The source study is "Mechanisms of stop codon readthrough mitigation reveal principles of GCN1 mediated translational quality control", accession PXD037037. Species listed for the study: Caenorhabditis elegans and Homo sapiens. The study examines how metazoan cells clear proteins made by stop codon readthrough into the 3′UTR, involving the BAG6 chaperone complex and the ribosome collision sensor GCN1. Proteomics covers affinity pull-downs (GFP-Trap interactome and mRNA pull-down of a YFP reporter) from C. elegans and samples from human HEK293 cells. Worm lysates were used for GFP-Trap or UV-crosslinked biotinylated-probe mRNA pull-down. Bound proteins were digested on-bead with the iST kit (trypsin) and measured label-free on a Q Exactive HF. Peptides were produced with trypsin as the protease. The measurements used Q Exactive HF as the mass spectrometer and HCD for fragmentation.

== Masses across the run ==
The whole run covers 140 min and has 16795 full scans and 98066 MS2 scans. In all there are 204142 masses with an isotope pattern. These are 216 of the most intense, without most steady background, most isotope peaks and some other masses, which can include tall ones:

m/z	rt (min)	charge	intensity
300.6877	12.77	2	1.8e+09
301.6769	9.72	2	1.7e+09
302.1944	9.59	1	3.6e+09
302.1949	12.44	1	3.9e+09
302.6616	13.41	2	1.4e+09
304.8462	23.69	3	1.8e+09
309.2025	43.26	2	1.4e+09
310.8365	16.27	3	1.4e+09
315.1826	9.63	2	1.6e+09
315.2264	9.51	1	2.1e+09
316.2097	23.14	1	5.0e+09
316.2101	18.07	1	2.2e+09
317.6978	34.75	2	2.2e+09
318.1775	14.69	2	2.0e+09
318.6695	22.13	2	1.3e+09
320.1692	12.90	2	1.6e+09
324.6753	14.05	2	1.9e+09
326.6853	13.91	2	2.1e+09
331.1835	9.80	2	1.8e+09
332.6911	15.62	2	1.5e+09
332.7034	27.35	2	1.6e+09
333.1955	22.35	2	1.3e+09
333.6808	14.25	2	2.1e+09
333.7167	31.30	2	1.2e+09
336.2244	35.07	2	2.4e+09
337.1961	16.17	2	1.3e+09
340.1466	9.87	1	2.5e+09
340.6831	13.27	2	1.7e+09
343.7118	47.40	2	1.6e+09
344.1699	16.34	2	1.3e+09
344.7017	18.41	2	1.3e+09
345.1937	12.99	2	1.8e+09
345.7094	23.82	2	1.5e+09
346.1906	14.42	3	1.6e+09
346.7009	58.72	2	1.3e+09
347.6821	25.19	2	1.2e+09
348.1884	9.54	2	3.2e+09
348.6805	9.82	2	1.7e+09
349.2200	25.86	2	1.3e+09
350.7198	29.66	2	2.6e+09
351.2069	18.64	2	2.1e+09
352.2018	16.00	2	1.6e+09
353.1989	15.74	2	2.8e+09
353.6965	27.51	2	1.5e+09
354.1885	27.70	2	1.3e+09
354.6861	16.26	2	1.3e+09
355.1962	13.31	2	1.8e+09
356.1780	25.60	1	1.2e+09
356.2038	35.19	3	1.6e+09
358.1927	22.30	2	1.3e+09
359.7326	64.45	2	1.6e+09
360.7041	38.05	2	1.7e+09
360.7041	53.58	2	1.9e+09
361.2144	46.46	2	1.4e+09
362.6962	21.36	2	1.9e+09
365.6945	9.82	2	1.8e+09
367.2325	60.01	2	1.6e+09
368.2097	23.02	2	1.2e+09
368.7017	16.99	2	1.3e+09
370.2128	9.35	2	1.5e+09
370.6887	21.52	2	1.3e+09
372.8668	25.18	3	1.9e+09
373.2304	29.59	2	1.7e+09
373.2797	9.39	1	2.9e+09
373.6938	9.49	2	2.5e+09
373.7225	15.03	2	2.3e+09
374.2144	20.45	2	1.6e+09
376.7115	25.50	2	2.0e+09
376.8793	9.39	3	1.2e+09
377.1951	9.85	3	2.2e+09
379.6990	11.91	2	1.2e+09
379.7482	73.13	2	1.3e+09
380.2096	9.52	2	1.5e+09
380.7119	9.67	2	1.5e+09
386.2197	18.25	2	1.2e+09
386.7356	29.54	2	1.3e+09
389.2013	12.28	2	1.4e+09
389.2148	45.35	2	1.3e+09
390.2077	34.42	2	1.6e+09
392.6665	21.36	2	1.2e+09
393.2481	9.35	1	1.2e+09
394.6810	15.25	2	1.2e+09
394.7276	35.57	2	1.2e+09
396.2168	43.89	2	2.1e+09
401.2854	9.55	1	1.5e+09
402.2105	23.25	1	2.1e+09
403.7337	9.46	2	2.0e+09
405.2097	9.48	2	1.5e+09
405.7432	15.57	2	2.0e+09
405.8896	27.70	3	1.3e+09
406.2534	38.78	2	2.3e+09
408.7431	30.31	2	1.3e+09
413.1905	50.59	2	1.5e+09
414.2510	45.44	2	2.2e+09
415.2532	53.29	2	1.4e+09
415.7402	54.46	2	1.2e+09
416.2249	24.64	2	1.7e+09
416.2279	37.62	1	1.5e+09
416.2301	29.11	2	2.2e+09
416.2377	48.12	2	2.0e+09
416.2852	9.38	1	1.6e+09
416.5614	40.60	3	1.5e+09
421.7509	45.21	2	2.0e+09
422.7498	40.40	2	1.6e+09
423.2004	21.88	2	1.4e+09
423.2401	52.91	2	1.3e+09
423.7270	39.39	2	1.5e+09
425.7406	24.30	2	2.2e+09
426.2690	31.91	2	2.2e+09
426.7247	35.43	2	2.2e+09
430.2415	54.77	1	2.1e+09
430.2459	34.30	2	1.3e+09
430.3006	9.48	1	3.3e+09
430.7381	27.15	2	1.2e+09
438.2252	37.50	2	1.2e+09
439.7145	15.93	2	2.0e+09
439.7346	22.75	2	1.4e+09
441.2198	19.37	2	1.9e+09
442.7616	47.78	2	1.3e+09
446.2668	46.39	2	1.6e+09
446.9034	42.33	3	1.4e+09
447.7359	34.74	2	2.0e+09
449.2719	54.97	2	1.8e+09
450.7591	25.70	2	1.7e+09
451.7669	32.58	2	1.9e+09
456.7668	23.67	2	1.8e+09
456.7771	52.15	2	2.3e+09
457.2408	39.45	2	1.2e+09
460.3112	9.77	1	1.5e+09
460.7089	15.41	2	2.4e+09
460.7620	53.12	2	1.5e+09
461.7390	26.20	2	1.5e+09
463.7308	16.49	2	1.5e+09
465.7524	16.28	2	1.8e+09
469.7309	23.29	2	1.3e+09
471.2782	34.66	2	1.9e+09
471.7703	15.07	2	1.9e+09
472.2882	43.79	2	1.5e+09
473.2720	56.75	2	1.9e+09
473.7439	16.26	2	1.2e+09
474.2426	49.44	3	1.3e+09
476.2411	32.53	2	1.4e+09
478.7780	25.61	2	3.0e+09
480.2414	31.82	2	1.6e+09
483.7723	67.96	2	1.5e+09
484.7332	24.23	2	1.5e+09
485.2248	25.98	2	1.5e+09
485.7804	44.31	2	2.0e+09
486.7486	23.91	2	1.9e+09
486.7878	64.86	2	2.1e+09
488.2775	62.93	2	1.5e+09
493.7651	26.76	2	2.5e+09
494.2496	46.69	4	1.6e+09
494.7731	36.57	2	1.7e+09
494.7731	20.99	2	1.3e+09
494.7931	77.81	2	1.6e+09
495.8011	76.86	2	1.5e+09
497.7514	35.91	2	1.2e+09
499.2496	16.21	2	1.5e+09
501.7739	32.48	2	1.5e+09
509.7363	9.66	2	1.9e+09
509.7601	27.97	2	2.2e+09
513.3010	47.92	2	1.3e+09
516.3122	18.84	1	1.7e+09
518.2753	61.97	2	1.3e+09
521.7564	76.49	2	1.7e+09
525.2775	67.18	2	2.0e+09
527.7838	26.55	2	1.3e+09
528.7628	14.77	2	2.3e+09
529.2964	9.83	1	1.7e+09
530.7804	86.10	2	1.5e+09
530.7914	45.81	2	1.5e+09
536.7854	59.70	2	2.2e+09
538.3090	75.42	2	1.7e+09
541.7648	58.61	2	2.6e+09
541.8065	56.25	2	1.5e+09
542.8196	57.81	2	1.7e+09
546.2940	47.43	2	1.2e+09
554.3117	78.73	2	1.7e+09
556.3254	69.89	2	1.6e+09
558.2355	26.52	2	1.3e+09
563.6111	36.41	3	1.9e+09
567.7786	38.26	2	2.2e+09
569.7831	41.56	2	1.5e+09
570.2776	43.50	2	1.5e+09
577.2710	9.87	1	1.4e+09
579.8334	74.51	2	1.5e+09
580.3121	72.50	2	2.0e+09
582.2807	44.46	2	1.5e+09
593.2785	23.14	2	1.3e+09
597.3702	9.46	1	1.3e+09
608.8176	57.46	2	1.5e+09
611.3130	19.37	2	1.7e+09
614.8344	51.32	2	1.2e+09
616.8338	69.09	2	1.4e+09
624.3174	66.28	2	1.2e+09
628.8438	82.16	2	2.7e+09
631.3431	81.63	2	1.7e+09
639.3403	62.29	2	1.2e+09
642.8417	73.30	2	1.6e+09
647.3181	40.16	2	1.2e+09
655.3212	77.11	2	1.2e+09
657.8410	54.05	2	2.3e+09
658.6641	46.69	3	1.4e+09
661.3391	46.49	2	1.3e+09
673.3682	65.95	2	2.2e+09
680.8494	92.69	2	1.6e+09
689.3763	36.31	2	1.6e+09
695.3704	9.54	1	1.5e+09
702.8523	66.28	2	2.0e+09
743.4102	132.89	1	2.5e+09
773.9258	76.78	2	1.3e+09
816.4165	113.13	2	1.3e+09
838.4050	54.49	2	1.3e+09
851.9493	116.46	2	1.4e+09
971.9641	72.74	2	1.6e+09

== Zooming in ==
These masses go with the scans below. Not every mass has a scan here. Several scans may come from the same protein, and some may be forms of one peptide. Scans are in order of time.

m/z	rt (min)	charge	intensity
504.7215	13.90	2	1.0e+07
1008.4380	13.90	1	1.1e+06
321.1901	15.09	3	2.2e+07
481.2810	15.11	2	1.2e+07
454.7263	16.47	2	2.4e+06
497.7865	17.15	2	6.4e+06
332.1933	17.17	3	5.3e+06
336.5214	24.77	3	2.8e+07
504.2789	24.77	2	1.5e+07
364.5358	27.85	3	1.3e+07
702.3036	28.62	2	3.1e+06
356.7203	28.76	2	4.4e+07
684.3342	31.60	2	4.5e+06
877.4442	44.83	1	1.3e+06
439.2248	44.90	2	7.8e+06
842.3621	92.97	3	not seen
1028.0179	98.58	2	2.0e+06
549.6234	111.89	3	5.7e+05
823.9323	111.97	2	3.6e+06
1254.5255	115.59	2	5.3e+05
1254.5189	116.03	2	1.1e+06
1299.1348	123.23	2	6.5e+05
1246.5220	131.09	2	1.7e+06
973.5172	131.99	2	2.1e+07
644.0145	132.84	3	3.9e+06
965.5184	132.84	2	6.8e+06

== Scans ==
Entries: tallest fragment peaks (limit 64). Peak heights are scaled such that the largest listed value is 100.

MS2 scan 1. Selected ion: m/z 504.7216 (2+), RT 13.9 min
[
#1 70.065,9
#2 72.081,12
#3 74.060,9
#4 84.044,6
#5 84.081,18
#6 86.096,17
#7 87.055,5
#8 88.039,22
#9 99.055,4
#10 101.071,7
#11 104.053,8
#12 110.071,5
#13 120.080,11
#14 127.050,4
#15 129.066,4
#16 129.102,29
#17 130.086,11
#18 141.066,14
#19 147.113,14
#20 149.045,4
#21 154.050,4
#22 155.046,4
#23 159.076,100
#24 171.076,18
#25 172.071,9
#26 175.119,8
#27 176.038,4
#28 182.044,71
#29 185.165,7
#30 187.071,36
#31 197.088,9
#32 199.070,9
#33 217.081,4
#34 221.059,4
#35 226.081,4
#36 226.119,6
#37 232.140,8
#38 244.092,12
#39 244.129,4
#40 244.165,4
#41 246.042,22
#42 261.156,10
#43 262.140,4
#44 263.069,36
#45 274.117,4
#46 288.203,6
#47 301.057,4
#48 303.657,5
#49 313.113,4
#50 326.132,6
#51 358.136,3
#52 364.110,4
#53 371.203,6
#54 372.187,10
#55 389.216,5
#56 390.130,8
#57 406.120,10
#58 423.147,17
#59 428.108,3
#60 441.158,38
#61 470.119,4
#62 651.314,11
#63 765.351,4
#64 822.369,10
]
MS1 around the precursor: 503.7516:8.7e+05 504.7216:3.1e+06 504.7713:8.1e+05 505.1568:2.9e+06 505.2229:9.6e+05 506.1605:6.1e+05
Call: DAGNFDQNK
How sure: very high, 99%
Interpreted peaks: 84.044 -> imm(Q-17), 84.081 -> imm(K-17), 87.055 -> imm(N), 88.039 -> a1, 101.071 -> imm(Q), 120.080 -> imm(F), 129.102 -> y1-18, 130.086 -> y1-17, 147.113 -> y1, 159.076 -> a2, 187.071 -> b2, 226.081 -> b3-18, 244.092 -> b3, 244.129 -> y2-17, 261.156 -> y2, 358.136 -> b4, 371.203 -> y3-18, 372.187 -> y3-17, 389.216 -> y3, 651.314 -> y5, 765.351 -> y6, 822.369 -> y7

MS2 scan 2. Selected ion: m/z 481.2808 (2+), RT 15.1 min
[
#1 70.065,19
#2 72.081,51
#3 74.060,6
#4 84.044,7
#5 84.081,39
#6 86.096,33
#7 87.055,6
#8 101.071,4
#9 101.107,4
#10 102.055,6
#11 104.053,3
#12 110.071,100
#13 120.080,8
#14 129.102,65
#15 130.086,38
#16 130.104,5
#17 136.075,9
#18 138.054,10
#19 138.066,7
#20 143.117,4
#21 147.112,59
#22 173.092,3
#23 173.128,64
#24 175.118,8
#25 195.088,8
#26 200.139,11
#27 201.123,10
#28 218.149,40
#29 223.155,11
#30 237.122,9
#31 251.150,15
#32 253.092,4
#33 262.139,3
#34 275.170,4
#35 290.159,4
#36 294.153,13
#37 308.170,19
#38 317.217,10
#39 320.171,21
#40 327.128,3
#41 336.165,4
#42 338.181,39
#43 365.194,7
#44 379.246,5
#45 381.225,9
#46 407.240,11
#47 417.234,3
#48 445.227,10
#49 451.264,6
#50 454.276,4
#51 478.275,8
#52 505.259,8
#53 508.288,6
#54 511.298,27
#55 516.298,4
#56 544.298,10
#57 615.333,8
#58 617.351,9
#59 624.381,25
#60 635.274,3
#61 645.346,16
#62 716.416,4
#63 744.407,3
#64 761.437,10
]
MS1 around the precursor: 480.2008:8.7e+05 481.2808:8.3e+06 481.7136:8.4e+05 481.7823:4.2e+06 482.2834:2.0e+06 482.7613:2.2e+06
Call: SLHLGHVAK
How sure: very high, 99%
Interpreted peaks: 72.081 -> imm(V), 84.081 -> imm(K-17), 86.096 -> imm(L/I), 101.107 -> imm(K), 110.071 -> imm(H), 129.102 -> y1-18, 130.086 -> y1-17, 130.104 -> y1-18 iso1, 147.112 -> y1, 173.128 -> a2, 195.088 -> internal GH, 200.139 -> y2-18, 201.123 -> b2, 218.149 -> y2, 223.155 -> internal LH-28, 251.150 -> internal LH, 294.153 -> internal GHV, 308.170 -> internal HLG, 317.217 -> y3, 320.171 -> b3-18, 338.181 -> b3, 365.194 -> internal GHVA, 381.225 -> y7^2, 407.240 -> internal LGHV, 445.227 -> internal HLGH, 451.264 -> b4, 454.276 -> y4, 508.288 -> b5, 511.298 -> y5, 617.351 -> a6, 624.381 -> y6, 645.346 -> b6, 716.416 -> a7, 744.407 -> b7, 761.437 -> y7

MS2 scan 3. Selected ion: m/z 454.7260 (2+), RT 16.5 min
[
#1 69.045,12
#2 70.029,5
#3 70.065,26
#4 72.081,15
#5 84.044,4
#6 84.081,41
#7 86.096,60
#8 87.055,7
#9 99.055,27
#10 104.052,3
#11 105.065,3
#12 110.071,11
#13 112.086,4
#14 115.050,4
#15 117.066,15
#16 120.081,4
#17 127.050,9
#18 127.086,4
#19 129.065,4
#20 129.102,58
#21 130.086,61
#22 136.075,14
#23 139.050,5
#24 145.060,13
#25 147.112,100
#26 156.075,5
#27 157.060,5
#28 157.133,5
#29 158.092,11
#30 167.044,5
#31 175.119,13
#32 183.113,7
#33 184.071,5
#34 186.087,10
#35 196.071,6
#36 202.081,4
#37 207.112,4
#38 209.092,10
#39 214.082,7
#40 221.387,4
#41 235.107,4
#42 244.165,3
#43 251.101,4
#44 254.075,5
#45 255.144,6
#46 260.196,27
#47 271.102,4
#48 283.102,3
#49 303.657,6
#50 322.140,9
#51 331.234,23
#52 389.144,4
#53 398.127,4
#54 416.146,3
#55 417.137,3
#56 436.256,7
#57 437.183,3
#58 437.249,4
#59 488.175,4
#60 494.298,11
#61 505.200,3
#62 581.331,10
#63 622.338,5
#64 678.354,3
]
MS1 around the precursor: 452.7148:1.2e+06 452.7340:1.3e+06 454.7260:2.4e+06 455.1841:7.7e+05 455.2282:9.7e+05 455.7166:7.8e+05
Call: GSS[Dehydrated]NSYAIK
How sure: moderate, 80%
Other possibilities: GS[Dehydrated]SNSYAIK, very low, 10%
The fragments leave the site open.
Interpreted peaks (first sequence): 84.081 -> imm(K-17), 86.096 -> imm(L/I), 87.055 -> imm(N), 117.066 -> a2, 127.050 -> b2-18, 129.065 -> internal SS[Dehydrated]-28, 129.102 -> y1-18, 130.086 -> y1-17, 136.075 -> imm(Y), 139.050 -> internal SS[Dehydrated]-18, 145.060 -> b2, 147.112 -> y1, 156.075 -> internal S[Dehydrated]N-28, 157.060 -> internal SS[Dehydrated], 184.071 -> internal S[Dehydrated]N, 186.087 -> a3, 196.071 -> b3-18, 202.081 -> internal NS, 207.112 -> internal YA-28, 214.082 -> b3, 235.107 -> internal YA, 251.101 -> internal SY, 260.196 -> y2, 271.102 -> internal SS[Dehydrated]N, 322.140 -> internal SYA, 331.234 -> y3, 398.127 -> b5-17, 494.298 -> y4, 581.331 -> y5

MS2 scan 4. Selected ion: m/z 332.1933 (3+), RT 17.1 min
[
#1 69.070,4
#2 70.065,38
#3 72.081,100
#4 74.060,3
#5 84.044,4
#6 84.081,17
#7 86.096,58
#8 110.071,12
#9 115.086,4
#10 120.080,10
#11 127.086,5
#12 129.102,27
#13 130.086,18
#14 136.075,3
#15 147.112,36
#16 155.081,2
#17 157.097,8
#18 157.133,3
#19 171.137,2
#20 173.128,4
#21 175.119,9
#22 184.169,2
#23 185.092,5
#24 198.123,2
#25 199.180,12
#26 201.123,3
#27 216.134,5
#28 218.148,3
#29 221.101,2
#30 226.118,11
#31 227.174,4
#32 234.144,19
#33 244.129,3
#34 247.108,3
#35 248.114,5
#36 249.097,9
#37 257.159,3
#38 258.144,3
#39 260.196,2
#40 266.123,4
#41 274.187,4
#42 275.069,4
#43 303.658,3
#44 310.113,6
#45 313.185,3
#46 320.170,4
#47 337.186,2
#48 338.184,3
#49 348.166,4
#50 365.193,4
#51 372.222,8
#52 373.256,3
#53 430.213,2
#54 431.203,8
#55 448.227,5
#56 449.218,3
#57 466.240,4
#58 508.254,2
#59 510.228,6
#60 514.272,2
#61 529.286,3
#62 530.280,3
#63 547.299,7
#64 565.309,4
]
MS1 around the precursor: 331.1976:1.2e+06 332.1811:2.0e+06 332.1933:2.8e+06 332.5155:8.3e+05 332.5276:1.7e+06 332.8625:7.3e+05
Call: QHVTVVPSK
How sure: very high, 99%
Interpreted peaks: 70.065 -> imm(P), 72.081 -> imm(V), 74.060 -> y1^2, 84.044 -> imm(Q-17), 84.081 -> imm(K-17), 110.071 -> imm(H), 129.102 -> y1-18, 130.086 -> y1-17, 147.112 -> y1, 157.097 -> y3-18^2, 173.128 -> internal VT-28, 185.092 -> internal PS, 201.123 -> internal VT, 216.134 -> y2-18, 234.144 -> y2, 248.114 -> b2-18, 249.097 -> b2-17, 266.123 -> b2, 313.185 -> y3-18, 320.170 -> internal HVT-18, 338.184 -> internal HVT, 348.166 -> b3-17, 365.193 -> b3, 448.227 -> b4-18, 449.218 -> b4-17, 466.240 -> b4, 547.299 -> b5-18, 565.309 -> b5

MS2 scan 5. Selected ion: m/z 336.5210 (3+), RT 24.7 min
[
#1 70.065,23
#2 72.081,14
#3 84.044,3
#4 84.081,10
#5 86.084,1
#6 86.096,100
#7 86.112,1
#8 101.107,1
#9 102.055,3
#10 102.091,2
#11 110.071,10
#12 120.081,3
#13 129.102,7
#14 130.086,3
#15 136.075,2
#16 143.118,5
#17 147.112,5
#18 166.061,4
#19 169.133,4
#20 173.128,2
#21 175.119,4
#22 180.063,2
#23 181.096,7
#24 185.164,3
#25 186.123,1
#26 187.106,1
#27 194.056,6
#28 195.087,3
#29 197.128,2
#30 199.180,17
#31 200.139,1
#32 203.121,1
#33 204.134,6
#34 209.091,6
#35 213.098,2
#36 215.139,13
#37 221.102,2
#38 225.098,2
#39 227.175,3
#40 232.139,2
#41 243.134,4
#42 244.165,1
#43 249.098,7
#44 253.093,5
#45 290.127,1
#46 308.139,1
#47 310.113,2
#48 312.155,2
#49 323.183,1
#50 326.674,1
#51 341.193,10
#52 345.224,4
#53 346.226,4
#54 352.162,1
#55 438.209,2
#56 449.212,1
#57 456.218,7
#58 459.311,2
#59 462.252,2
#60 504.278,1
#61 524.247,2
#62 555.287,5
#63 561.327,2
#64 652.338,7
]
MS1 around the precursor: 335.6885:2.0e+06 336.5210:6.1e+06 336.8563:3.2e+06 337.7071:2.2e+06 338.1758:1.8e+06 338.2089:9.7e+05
Call: LLEPVDHGK
How sure: very high, 99%
Interpreted peaks: 70.065 -> imm(P), 72.081 -> imm(V), 84.044 -> imm(E-18), 84.081 -> imm(K-17), 86.096 -> imm(L/I), 101.107 -> imm(K), 102.055 -> imm(E), 110.071 -> imm(H), 129.102 -> y1-18, 130.086 -> y1-17, 147.112 -> y1, 169.133 -> internal PV-28, 186.123 -> y2-18, 187.106 -> y2-17, 195.087 -> internal HG, 197.128 -> internal PV, 199.180 -> a2, 204.134 -> y2, 215.139 -> internal LE-28, 225.098 -> internal DH-28, 227.175 -> b2, 243.134 -> internal LE, 253.093 -> internal DH, 310.113 -> internal DHG, 312.155 -> internal PVD, 323.183 -> y3-18, 326.674 -> y6^2, 341.193 -> y3, 352.162 -> internal VDH, 438.209 -> y4-18, 449.212 -> internal PVDH, 456.218 -> y4, 504.278 -> precursor^2, 555.287 -> y5, 652.338 -> y6

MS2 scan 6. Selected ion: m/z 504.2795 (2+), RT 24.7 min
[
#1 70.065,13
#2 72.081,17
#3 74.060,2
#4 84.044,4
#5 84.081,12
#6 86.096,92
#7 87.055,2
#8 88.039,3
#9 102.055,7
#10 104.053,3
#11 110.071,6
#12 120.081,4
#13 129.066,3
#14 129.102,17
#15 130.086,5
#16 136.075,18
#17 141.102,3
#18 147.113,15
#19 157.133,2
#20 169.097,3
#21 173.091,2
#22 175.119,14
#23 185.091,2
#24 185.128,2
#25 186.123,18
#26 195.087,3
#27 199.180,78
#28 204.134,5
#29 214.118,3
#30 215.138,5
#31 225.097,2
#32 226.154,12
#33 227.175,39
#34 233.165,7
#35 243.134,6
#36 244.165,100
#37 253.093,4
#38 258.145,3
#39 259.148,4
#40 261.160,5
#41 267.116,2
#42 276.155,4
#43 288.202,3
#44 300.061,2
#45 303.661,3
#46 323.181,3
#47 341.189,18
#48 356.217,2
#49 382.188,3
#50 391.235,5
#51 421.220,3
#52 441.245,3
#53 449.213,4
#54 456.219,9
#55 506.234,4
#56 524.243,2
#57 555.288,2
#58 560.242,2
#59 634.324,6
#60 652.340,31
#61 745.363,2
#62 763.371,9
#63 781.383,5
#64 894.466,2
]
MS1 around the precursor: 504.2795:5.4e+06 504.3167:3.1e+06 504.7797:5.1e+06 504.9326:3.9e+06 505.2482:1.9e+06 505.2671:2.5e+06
Same neutral mass as scan 5, in a different charge state and at about the same time. The peaks in common include scan 5's b2, y1, y2, y3, y4, y5 and y6.
Call: LLEPVDHGK
How sure: very high, 99%
Interpreted peaks: 70.065 -> imm(P), 72.081 -> imm(V), 84.044 -> imm(E-18), 84.081 -> imm(K-17), 86.096 -> imm(L/I), 88.039 -> imm(D), 102.055 -> imm(E), 110.071 -> imm(H), 129.102 -> y1-18, 130.086 -> y1-17, 147.113 -> y1, 186.123 -> y2-18, 195.087 -> internal HG, 199.180 -> a2, 204.134 -> y2, 215.138 -> internal LE-28, 225.097 -> internal DH-28, 227.175 -> b2, 243.134 -> internal LE, 253.093 -> internal DH, 323.181 -> y3-18, 341.189 -> y3, 356.217 -> b3, 382.188 -> y7-18^2, 449.213 -> internal PVDH, 456.219 -> y4, 506.234 -> internal PVDHG, 555.288 -> y5, 634.324 -> y6-18, 652.340 -> y6, 763.371 -> y7-18, 781.383 -> y7, 894.466 -> y8

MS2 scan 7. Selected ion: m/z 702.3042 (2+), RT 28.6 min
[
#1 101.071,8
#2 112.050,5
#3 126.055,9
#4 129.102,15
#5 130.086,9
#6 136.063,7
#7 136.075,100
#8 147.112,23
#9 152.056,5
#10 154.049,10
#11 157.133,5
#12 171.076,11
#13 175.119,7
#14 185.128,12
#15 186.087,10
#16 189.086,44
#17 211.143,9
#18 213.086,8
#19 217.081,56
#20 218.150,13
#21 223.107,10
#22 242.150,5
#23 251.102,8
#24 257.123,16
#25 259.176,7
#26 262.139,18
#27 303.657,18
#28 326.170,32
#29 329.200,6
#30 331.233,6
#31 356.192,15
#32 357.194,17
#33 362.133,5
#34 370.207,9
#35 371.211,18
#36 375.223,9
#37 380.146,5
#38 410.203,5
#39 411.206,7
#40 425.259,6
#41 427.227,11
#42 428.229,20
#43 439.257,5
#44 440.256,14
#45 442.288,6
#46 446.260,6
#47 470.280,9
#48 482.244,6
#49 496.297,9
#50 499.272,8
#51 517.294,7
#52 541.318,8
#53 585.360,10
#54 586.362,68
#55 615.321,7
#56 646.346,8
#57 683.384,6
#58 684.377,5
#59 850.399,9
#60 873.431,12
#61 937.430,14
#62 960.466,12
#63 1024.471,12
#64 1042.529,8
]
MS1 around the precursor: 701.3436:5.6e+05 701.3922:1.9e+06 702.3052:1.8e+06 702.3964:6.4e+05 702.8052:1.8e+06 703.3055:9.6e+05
Call: SEYSSGM[Oxidation]EADIAK
How sure: very high, 99%
Interpreted peaks: 129.102 -> y1-18, 130.086 -> y1-17, 136.075 -> imm(Y), 147.112 -> y1, 189.086 -> a2, 217.081 -> b2, 218.150 -> y2, 331.233 -> y3, 362.133 -> b3-18, 380.146 -> b3, 446.260 -> y4, 517.294 -> y5, 646.346 -> y6, 850.399 -> y8, 873.431 -> y9-64, 937.430 -> y9, 960.466 -> y10-64, 1024.471 -> y10

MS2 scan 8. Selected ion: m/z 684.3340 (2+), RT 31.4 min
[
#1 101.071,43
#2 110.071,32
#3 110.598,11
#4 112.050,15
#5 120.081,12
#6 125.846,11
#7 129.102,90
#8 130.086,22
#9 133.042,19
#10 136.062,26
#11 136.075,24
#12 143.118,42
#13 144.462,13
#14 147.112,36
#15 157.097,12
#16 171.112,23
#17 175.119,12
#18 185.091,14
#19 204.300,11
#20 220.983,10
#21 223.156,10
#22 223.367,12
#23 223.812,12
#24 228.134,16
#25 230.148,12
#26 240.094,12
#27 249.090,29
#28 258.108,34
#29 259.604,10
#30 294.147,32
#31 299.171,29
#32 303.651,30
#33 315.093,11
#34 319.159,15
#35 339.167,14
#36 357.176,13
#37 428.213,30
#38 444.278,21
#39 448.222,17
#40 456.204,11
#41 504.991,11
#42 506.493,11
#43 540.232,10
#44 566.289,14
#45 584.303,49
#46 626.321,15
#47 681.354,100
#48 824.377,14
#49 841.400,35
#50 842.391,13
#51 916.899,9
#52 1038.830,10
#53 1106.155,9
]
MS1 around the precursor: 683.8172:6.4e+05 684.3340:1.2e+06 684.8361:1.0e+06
Call: AVQEVC[Carbamidomethyl]PPPAGDK
How sure: very high, 99%
Interpreted peaks: 101.071 -> imm(Q), 129.102 -> y1-18, 130.086 -> y1-17, 133.042 -> imm(C(cam)), 143.118 -> a2, 147.112 -> y1, 171.112 -> b2, 299.171 -> b3, 319.159 -> y3, 339.167 -> internal VQE-18, 357.176 -> internal VQE, 428.213 -> b4, 566.289 -> y6-18, 584.303 -> y6, 681.354 -> y7

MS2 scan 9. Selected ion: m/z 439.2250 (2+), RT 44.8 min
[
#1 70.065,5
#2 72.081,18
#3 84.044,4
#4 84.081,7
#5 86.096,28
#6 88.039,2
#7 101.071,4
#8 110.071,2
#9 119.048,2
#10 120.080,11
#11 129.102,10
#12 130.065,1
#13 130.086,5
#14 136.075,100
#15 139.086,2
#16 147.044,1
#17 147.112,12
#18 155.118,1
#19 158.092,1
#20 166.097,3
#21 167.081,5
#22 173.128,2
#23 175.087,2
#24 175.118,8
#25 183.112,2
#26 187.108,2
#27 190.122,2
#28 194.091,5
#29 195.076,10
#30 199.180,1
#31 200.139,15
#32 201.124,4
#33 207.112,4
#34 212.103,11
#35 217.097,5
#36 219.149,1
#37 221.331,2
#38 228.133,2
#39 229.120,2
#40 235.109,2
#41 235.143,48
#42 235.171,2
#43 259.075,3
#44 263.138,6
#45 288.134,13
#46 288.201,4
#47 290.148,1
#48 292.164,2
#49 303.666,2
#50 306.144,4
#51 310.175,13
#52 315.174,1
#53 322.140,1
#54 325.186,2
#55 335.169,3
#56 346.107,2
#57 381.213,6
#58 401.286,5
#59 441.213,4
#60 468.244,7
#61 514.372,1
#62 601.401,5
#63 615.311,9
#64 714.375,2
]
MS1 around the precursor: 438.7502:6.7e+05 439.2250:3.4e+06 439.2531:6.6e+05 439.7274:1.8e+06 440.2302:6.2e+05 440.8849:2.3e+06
Call: YVFSAYK
How sure: very high, 99%
Interpreted peaks: 72.081 -> imm(V), 84.081 -> imm(K-17), 120.080 -> imm(F), 129.102 -> y1-18, 130.086 -> y1-17, 136.075 -> imm(Y), 147.112 -> y1, 207.112 -> internal FS-28, 217.097 -> internal FS-18, 235.109 -> internal FS, 235.143 -> a2, 263.138 -> b2, 288.134 -> internal FSA-18, 292.164 -> y2-18, 306.144 -> internal FSA, 310.175 -> y2, 322.140 -> internal SAY, 381.213 -> y3, 468.244 -> y4, 615.311 -> y5, 714.375 -> y6

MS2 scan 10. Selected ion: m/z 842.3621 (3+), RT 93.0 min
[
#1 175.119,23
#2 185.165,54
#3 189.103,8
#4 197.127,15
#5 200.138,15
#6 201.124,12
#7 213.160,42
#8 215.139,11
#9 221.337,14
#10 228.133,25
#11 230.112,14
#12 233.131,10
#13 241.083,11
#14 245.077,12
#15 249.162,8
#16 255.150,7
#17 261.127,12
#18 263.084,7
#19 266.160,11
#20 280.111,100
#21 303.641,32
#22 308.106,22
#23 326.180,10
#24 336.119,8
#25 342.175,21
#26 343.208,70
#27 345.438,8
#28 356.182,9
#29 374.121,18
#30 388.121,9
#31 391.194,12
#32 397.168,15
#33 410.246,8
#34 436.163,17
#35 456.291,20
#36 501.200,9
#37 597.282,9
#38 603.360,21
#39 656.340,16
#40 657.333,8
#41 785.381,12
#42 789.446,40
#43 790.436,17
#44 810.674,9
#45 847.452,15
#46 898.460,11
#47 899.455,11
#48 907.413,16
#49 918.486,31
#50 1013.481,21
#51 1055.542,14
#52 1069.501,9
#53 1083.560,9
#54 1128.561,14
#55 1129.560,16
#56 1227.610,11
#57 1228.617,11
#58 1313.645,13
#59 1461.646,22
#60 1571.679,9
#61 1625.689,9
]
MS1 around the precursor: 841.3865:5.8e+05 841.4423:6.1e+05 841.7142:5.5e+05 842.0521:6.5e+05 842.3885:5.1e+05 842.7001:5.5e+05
Call: C[Carbamidomethyl]FQEM[Oxidation]LEEEEEHEWFIPAR
How sure: very high, 99%
Interpreted peaks: 175.119 -> y1, 280.111 -> a2, 308.106 -> b2, 326.180 -> y3-17, 343.208 -> y3, 436.163 -> b3, 456.291 -> y4, 603.360 -> y5, 789.446 -> y6, 907.413 -> y14^2, 918.486 -> y7, 1055.542 -> y8, 1313.645 -> y10

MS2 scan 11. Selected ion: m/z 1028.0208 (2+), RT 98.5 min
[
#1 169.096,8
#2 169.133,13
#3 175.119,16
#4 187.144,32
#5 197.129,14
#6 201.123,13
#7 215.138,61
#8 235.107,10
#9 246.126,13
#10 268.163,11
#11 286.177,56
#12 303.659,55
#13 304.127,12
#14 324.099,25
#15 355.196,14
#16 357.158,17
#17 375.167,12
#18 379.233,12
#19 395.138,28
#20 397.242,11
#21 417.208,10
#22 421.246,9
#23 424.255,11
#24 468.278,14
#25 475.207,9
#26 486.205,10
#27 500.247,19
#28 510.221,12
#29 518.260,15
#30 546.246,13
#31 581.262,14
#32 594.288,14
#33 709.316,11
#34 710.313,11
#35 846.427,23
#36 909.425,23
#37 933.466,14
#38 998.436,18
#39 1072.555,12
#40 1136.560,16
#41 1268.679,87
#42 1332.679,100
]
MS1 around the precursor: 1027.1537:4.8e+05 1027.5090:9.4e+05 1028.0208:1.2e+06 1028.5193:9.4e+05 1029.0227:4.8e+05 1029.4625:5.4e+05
Call: TLAYC[Carbamidomethyl]IPVVQSLQAM[Oxidation]ESK via the M+1 peak
How sure: high, 90%
Interpreted peaks: 187.144 -> a2, 197.129 -> b2-18, 215.138 -> b2, 268.163 -> b3-18, 286.177 -> b3, 395.138 -> internal AYC[Carbamidomethyl], 424.255 -> internal PVVQ, 510.221 -> y4, 581.262 -> y5, 709.316 -> y6, 909.425 -> y8, 1072.555 -> y10-64, 1136.560 -> y10, 1268.679 -> y12-64, 1332.679 -> y12

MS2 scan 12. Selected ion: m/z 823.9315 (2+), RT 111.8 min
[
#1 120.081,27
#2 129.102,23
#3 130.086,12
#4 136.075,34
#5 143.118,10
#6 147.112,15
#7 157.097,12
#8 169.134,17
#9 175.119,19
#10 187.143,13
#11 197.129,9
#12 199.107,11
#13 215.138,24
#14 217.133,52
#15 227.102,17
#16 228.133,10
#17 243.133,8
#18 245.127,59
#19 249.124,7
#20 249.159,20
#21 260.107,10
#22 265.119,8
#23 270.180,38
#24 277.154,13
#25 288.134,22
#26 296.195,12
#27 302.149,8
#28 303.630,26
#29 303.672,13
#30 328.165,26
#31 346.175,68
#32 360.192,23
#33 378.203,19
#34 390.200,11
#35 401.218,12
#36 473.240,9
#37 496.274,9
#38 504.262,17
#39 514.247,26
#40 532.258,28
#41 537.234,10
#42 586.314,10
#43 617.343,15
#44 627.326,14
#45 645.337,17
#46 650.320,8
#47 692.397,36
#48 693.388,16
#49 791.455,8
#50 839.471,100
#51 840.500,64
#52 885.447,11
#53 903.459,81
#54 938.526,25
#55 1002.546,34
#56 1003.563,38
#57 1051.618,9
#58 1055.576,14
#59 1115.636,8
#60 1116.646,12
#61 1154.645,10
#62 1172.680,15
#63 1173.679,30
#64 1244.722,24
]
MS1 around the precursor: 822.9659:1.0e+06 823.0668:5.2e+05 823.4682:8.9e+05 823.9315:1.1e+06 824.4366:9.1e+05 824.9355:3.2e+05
Call: PFTWIVPGVLM[Oxidation]GGEK
How sure: very high, 99%
Interpreted peaks: 120.081 -> imm(F), 129.102 -> y1-18, 130.086 -> y1-17, 147.112 -> y1, 217.133 -> a2, 245.127 -> b2, 270.180 -> internal GVL, 328.165 -> b3-18, 346.175 -> b3, 390.200 -> y4, 401.218 -> internal TWI, 504.262 -> a4, 514.247 -> b4-18, 532.258 -> b4, 537.234 -> y5, 617.343 -> a5, 627.326 -> b5-18, 645.337 -> b5, 650.320 -> y6, 885.447 -> y9-18, 903.459 -> y9, 938.526 -> y10-64, 1002.546 -> y10, 1051.618 -> y11-64

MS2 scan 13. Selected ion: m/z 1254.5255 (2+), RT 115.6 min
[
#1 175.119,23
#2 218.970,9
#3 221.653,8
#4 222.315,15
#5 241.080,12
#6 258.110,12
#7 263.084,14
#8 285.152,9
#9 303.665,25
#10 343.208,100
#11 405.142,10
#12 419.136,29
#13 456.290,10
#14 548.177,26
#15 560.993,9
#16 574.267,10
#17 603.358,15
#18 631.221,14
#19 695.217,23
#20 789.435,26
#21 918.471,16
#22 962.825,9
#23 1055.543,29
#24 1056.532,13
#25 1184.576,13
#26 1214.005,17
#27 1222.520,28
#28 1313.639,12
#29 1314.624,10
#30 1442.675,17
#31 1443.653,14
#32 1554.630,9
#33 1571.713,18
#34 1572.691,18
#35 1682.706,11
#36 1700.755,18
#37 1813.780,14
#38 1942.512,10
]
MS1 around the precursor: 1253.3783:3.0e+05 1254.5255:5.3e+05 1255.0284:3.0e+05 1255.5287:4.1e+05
Relative to scan 10, this peptide measures about 17.03 Da lighter. Shared peaks include that scan's y1, y3, y4, y5, y6, y7, y8 and y10. Moved by the same mass: scan 10's b3 to 419.136.
Call: C[Carbamidomethyl]FQ[Ammonia-loss]EM[Oxidation]LEEEEEHEWFIPAR
How sure: moderate, 75%
Interpreted peaks: 175.119 -> y1, 241.080 -> internal Q[Ammonia-loss]E, 343.208 -> y3, 419.136 -> b3, 456.290 -> y4, 548.177 -> b4, 603.358 -> y5, 631.221 -> b5-64, 695.217 -> b5, 789.435 -> y6, 918.471 -> y7, 1055.543 -> y8, 1184.576 -> y9, 1222.520 -> precursor-64^2, 1313.639 -> y10, 1442.675 -> y11, 1571.713 -> y12, 1700.755 -> y13

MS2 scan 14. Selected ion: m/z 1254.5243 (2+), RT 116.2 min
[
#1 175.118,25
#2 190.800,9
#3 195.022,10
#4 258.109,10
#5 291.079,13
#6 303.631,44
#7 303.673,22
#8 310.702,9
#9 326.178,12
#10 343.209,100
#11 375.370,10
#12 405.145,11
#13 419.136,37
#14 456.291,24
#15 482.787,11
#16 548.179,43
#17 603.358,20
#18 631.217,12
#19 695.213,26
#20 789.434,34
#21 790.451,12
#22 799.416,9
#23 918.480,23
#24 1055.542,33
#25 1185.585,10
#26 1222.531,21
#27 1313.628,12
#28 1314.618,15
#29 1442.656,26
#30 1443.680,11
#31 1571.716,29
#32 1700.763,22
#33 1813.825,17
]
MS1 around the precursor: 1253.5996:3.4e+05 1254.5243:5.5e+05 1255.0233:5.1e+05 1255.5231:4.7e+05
Compared with scan 10, this peptide measures about 17.03 Da lighter. Shared peaks include scan 10's y1, y3, y4, y5, y6, y7, y8 and y10. Moved by the same mass: that scan's b2 to 291.079, b3 to 419.136.
Call: C[Pyro-carbamidomethyl]FQEM[Oxidation]LEEEEEHEWFIPAR
How sure: moderate, 75%
Interpreted peaks: 175.118 -> y1, 258.109 -> internal QE, 291.079 -> b2, 326.178 -> y3-17, 343.209 -> y3, 405.145 -> internal QEM[Oxidation], 419.136 -> b3, 456.291 -> y4, 548.179 -> b4, 603.358 -> y5, 631.217 -> b5-64, 695.213 -> b5, 789.434 -> y6, 918.480 -> y7, 1055.542 -> y8, 1222.531 -> precursor-64^2, 1313.628 -> y10, 1442.656 -> y11, 1571.716 -> y12, 1700.763 -> y13, 1813.825 -> y14

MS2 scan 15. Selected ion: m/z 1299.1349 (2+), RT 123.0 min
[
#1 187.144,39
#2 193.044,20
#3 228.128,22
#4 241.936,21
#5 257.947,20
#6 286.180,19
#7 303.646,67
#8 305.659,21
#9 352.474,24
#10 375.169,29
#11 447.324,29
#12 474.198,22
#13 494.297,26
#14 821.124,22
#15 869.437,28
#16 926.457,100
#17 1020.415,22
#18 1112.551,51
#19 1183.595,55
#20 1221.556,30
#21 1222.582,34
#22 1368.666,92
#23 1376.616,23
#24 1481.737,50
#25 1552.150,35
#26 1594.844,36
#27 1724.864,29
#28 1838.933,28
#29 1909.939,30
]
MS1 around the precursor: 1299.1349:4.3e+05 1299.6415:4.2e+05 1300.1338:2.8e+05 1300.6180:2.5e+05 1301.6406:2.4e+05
Call: TIAEC[Carbamidomethyl]LADELINAAK[Carboxymethyl]GSSNSYAIK
How sure: low, 40%
Interpreted peaks: 187.144 -> a2, 286.180 -> b3, 474.198 -> internal IAEC[Carbamidomethyl], 494.297 -> y4, 869.437 -> y8, 926.457 -> y9, 1112.551 -> y10, 1183.595 -> y11, 1368.666 -> y13, 1481.737 -> y14, 1594.844 -> y15, 1838.933 -> y17, 1909.939 -> y18

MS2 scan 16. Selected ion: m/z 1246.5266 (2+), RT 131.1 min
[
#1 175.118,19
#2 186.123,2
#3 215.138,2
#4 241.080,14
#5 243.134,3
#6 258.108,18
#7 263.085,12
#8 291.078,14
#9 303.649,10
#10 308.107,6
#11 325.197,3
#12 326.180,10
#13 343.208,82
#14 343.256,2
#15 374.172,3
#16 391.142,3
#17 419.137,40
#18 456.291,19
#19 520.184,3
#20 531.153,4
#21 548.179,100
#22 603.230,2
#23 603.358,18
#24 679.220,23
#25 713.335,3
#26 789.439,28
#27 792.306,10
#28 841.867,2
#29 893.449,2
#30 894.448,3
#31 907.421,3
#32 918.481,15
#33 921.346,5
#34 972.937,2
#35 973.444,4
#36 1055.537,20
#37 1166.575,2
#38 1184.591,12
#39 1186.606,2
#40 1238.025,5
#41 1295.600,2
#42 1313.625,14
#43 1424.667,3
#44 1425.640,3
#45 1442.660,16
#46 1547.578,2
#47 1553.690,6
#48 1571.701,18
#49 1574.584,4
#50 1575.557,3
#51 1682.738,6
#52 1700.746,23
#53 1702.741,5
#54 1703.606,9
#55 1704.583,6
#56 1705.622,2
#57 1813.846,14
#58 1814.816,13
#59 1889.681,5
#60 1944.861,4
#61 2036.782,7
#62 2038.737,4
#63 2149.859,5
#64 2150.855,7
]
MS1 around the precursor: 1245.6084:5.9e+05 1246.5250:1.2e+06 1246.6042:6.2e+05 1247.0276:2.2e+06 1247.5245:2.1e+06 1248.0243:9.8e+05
Compared with scan 10, this peptide measures about 33.03 Da lighter. Recurring here: scan 10's y3, y4, y5, y6, y7, y8, y10 and y14^2.
Call: C[Pyro-carbamidomethyl]FQEMLEEEEEHEWFIPAR
How sure: moderate, 75%
Interpreted peaks: 175.118 -> y1, 215.138 -> internal LE-28, 243.134 -> internal LE, 258.108 -> internal QE, 263.085 -> a2, 291.078 -> b2, 325.197 -> y3-18, 326.180 -> y3-17, 343.208 -> y3, 374.172 -> internal EML, 391.142 -> a3, 419.137 -> b3, 456.291 -> y4, 520.184 -> a4, 531.153 -> b4-17, 548.179 -> b4, 603.358 -> y5, 679.220 -> b5, 789.439 -> y6, 792.306 -> b6, 841.867 -> y13-18^2, 907.421 -> y14^2, 918.481 -> y7, 921.346 -> b7, 972.937 -> y15^2, 973.444 -> y15^2 iso1, 1055.537 -> y8, 1166.575 -> y9-18, 1184.591 -> y9, 1238.025 -> precursor-17^2, 1295.600 -> y10-18, 1313.625 -> y10, 1424.667 -> y11-18, 1425.640 -> y11-17, 1442.660 -> y11, 1553.690 -> y12-18, 1571.701 -> y12, 1574.584 -> b12, 1682.738 -> y13-18, 1700.746 -> y13, 1703.606 -> b13, 1813.846 -> y14, 1889.681 -> b14, 1944.861 -> y15, 2036.782 -> b15, 2149.859 -> b16, 2150.855 -> b16 iso1

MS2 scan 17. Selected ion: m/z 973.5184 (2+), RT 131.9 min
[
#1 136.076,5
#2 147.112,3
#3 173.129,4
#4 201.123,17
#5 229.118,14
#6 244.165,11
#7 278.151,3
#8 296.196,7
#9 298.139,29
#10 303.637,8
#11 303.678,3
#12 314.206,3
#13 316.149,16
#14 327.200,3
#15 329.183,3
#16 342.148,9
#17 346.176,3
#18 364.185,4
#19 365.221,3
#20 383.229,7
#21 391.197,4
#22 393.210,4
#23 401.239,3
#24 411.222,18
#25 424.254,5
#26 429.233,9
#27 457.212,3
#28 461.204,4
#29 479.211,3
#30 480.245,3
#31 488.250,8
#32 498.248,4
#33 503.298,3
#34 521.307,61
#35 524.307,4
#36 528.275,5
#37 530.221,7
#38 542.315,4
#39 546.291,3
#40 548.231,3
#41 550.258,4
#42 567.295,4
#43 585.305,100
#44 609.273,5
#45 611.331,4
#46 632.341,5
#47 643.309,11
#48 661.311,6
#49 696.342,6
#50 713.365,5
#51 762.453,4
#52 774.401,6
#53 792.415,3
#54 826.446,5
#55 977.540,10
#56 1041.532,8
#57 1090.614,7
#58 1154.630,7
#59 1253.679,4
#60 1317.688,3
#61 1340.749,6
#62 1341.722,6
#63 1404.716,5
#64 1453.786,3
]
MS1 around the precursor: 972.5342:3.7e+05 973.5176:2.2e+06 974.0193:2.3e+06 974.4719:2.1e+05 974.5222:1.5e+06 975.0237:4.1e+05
Call: DLSILSYLSQLQPPM[Oxidation]PK
How sure: very high, 99%
Interpreted peaks: 136.076 -> imm(Y), 147.112 -> y1, 201.123 -> a2, 229.118 -> b2, 244.165 -> y2, 296.196 -> internal LSI-18, 298.139 -> b3-18, 314.206 -> internal LSI, 316.149 -> b3, 327.200 -> y3-64, 329.183 -> internal LSQ, 342.148 -> internal PPM[Oxidation], 346.176 -> internal LSY-18, 364.185 -> internal LSY, 391.197 -> y3, 401.239 -> a4, 411.222 -> b4-18, 424.254 -> y4-64, 429.233 -> b4, 488.250 -> y4, 521.307 -> y5-64, 524.307 -> b5-18, 542.315 -> b5, 585.305 -> y5, 611.331 -> b6-18, 696.342 -> y6-17, 713.365 -> y6, 762.453 -> y7-64, 774.401 -> b7-18, 792.415 -> b7, 826.446 -> y7, 977.540 -> y9-64, 1041.532 -> y9, 1154.630 -> y10, 1253.679 -> y11-64, 1317.688 -> y11, 1404.716 -> y12

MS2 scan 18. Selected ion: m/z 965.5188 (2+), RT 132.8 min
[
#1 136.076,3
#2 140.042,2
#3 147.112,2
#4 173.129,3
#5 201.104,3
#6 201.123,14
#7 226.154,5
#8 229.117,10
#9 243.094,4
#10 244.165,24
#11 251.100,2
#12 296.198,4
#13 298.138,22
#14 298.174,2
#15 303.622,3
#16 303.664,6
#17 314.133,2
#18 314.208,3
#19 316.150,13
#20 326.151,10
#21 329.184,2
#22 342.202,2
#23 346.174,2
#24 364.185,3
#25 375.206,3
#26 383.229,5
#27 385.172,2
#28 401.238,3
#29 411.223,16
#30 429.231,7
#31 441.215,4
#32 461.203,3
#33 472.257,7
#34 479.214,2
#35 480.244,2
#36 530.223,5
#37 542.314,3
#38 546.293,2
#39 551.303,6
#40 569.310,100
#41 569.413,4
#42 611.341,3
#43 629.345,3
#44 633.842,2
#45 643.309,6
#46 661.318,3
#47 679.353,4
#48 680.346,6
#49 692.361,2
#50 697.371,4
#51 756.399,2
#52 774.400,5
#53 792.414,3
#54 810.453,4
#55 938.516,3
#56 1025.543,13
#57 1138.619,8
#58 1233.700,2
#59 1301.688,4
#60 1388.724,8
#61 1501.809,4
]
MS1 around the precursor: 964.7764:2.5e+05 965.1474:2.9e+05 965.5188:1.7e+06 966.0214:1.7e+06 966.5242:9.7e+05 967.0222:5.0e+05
Against scan 17, this peptide measures about 16.00 Da lighter. The peaks in common include scan 17's b2, b3, b4, b5, b7, y1 and y2. Moved by the same mass: scan 17's y3 to 375.206, y4 to 472.257, y5 to 569.310, y6 to 697.371, y7 to 810.453.
Call: DLSILSYLSQLQPPMPK
How sure: very high, 99%
Interpreted peaks: 136.076 -> imm(Y), 147.112 -> y1, 201.123 -> a2, 226.154 -> y2-18, 229.117 -> b2, 244.165 -> y2, 251.100 -> internal SY, 296.198 -> internal LSI-18, 298.138 -> b3-18, 314.208 -> internal LSI, 316.150 -> b3, 326.151 -> internal PPM, 329.184 -> internal LSQ, 346.174 -> internal LSY-18, 364.185 -> internal LSY, 375.206 -> y3, 401.238 -> a4, 411.223 -> b4-18, 429.231 -> b4, 472.257 -> y4, 542.314 -> b5, 569.310 -> y5, 611.341 -> b6-18, 629.345 -> b6, 680.346 -> y6-17, 697.371 -> y6, 774.400 -> b7-18, 792.414 -> b7, 810.453 -> y7, 938.516 -> y8, 1025.543 -> y9, 1138.619 -> y10, 1301.688 -> y11, 1388.724 -> y12, 1501.809 -> y13

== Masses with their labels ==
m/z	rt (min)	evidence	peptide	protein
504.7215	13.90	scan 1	DAGNFDQNK	DDX46
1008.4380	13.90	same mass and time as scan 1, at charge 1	DAGNFDQNK	DDX46
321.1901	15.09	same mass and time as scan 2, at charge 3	SLHLGHVAK	DDX31
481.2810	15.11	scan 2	SLHLGHVAK	DDX31
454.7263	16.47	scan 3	GSS[Dehydrated]NSYAIK (site uncertain)	RPS5 (or a close relative)
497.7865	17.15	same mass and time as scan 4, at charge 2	QHVTVVPSK	DDX31
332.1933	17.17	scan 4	QHVTVVPSK	DDX31
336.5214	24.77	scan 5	LLEPVDHGK	DDX46
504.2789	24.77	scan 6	LLEPVDHGK	DDX46
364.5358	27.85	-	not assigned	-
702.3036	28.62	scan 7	SEYSSGM[Oxidation]EADIAK	DDX31
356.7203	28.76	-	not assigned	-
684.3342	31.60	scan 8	AVQEVC[Carbamidomethyl]PPPAGDK	DDX31
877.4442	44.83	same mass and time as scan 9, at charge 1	YVFSAYK	NOL9
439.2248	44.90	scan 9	YVFSAYK	NOL9
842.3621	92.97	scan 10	C[Carbamidomethyl]FQEM[Oxidation]LEEEEEHEWFIPAR	PAIP2
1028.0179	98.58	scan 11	TLAYC[Carbamidomethyl]IPVVQSLQAM[Oxidation]ESK via the M+1 peak	DDX31
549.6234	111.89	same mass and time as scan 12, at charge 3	PFTWIVPGVLM[Oxidation]GGEK	DDX31
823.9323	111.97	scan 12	PFTWIVPGVLM[Oxidation]GGEK	DDX31
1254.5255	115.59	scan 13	C[Carbamidomethyl]FQ[Ammonia-loss]EM[Oxidation]LEEEEEHEWFIPAR (uncertain)	PAIP2, if the peptide is right
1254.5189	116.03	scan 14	C[Pyro-carbamidomethyl]FQEM[Oxidation]LEEEEEHEWFIPAR (uncertain)	PAIP2, if the peptide is right
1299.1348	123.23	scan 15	TIAEC[Carbamidomethyl]LADELINAAK[Carboxymethyl]GSSNSYAIK (only a guess)	RPS5 (or a close relative), if the peptide is right
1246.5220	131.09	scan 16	C[Pyro-carbamidomethyl]FQEMLEEEEEHEWFIPAR (uncertain)	PAIP2, if the peptide is right
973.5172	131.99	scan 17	DLSILSYLSQLQPPM[Oxidation]PK	NOL9
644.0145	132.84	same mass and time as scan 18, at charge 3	DLSILSYLSQLQPPMPK	NOL9
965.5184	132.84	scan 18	DLSILSYLSQLQPPMPK	NOL9

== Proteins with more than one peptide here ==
- Scans 1, 5 and 6: 2 peptides of Probable ATP-dependent RNA helicase DDX46 (DDX46, Q7L014, Homo sapiens). These scans cover residues 147-155 and 317-325 of its 1031 residues.
- Scans 2, 4, 7, 8, 11 and 12: 6 peptides of ATP-dependent DNA helicase DDX31 (DDX31, Q9H8H2, Homo sapiens). These scans cover residues 282-299, 331-345, 459-471, 483-491, 737-745 and 789-801 of its 851 residues.
- Scans 9, 17 and 18: 2 peptides of Polynucleotide 5'-hydroxyl-kinase NOL9 (NOL9, Q5SY16, Homo sapiens). These scans cover residues 392-398 and 521-537 of its 702 residues.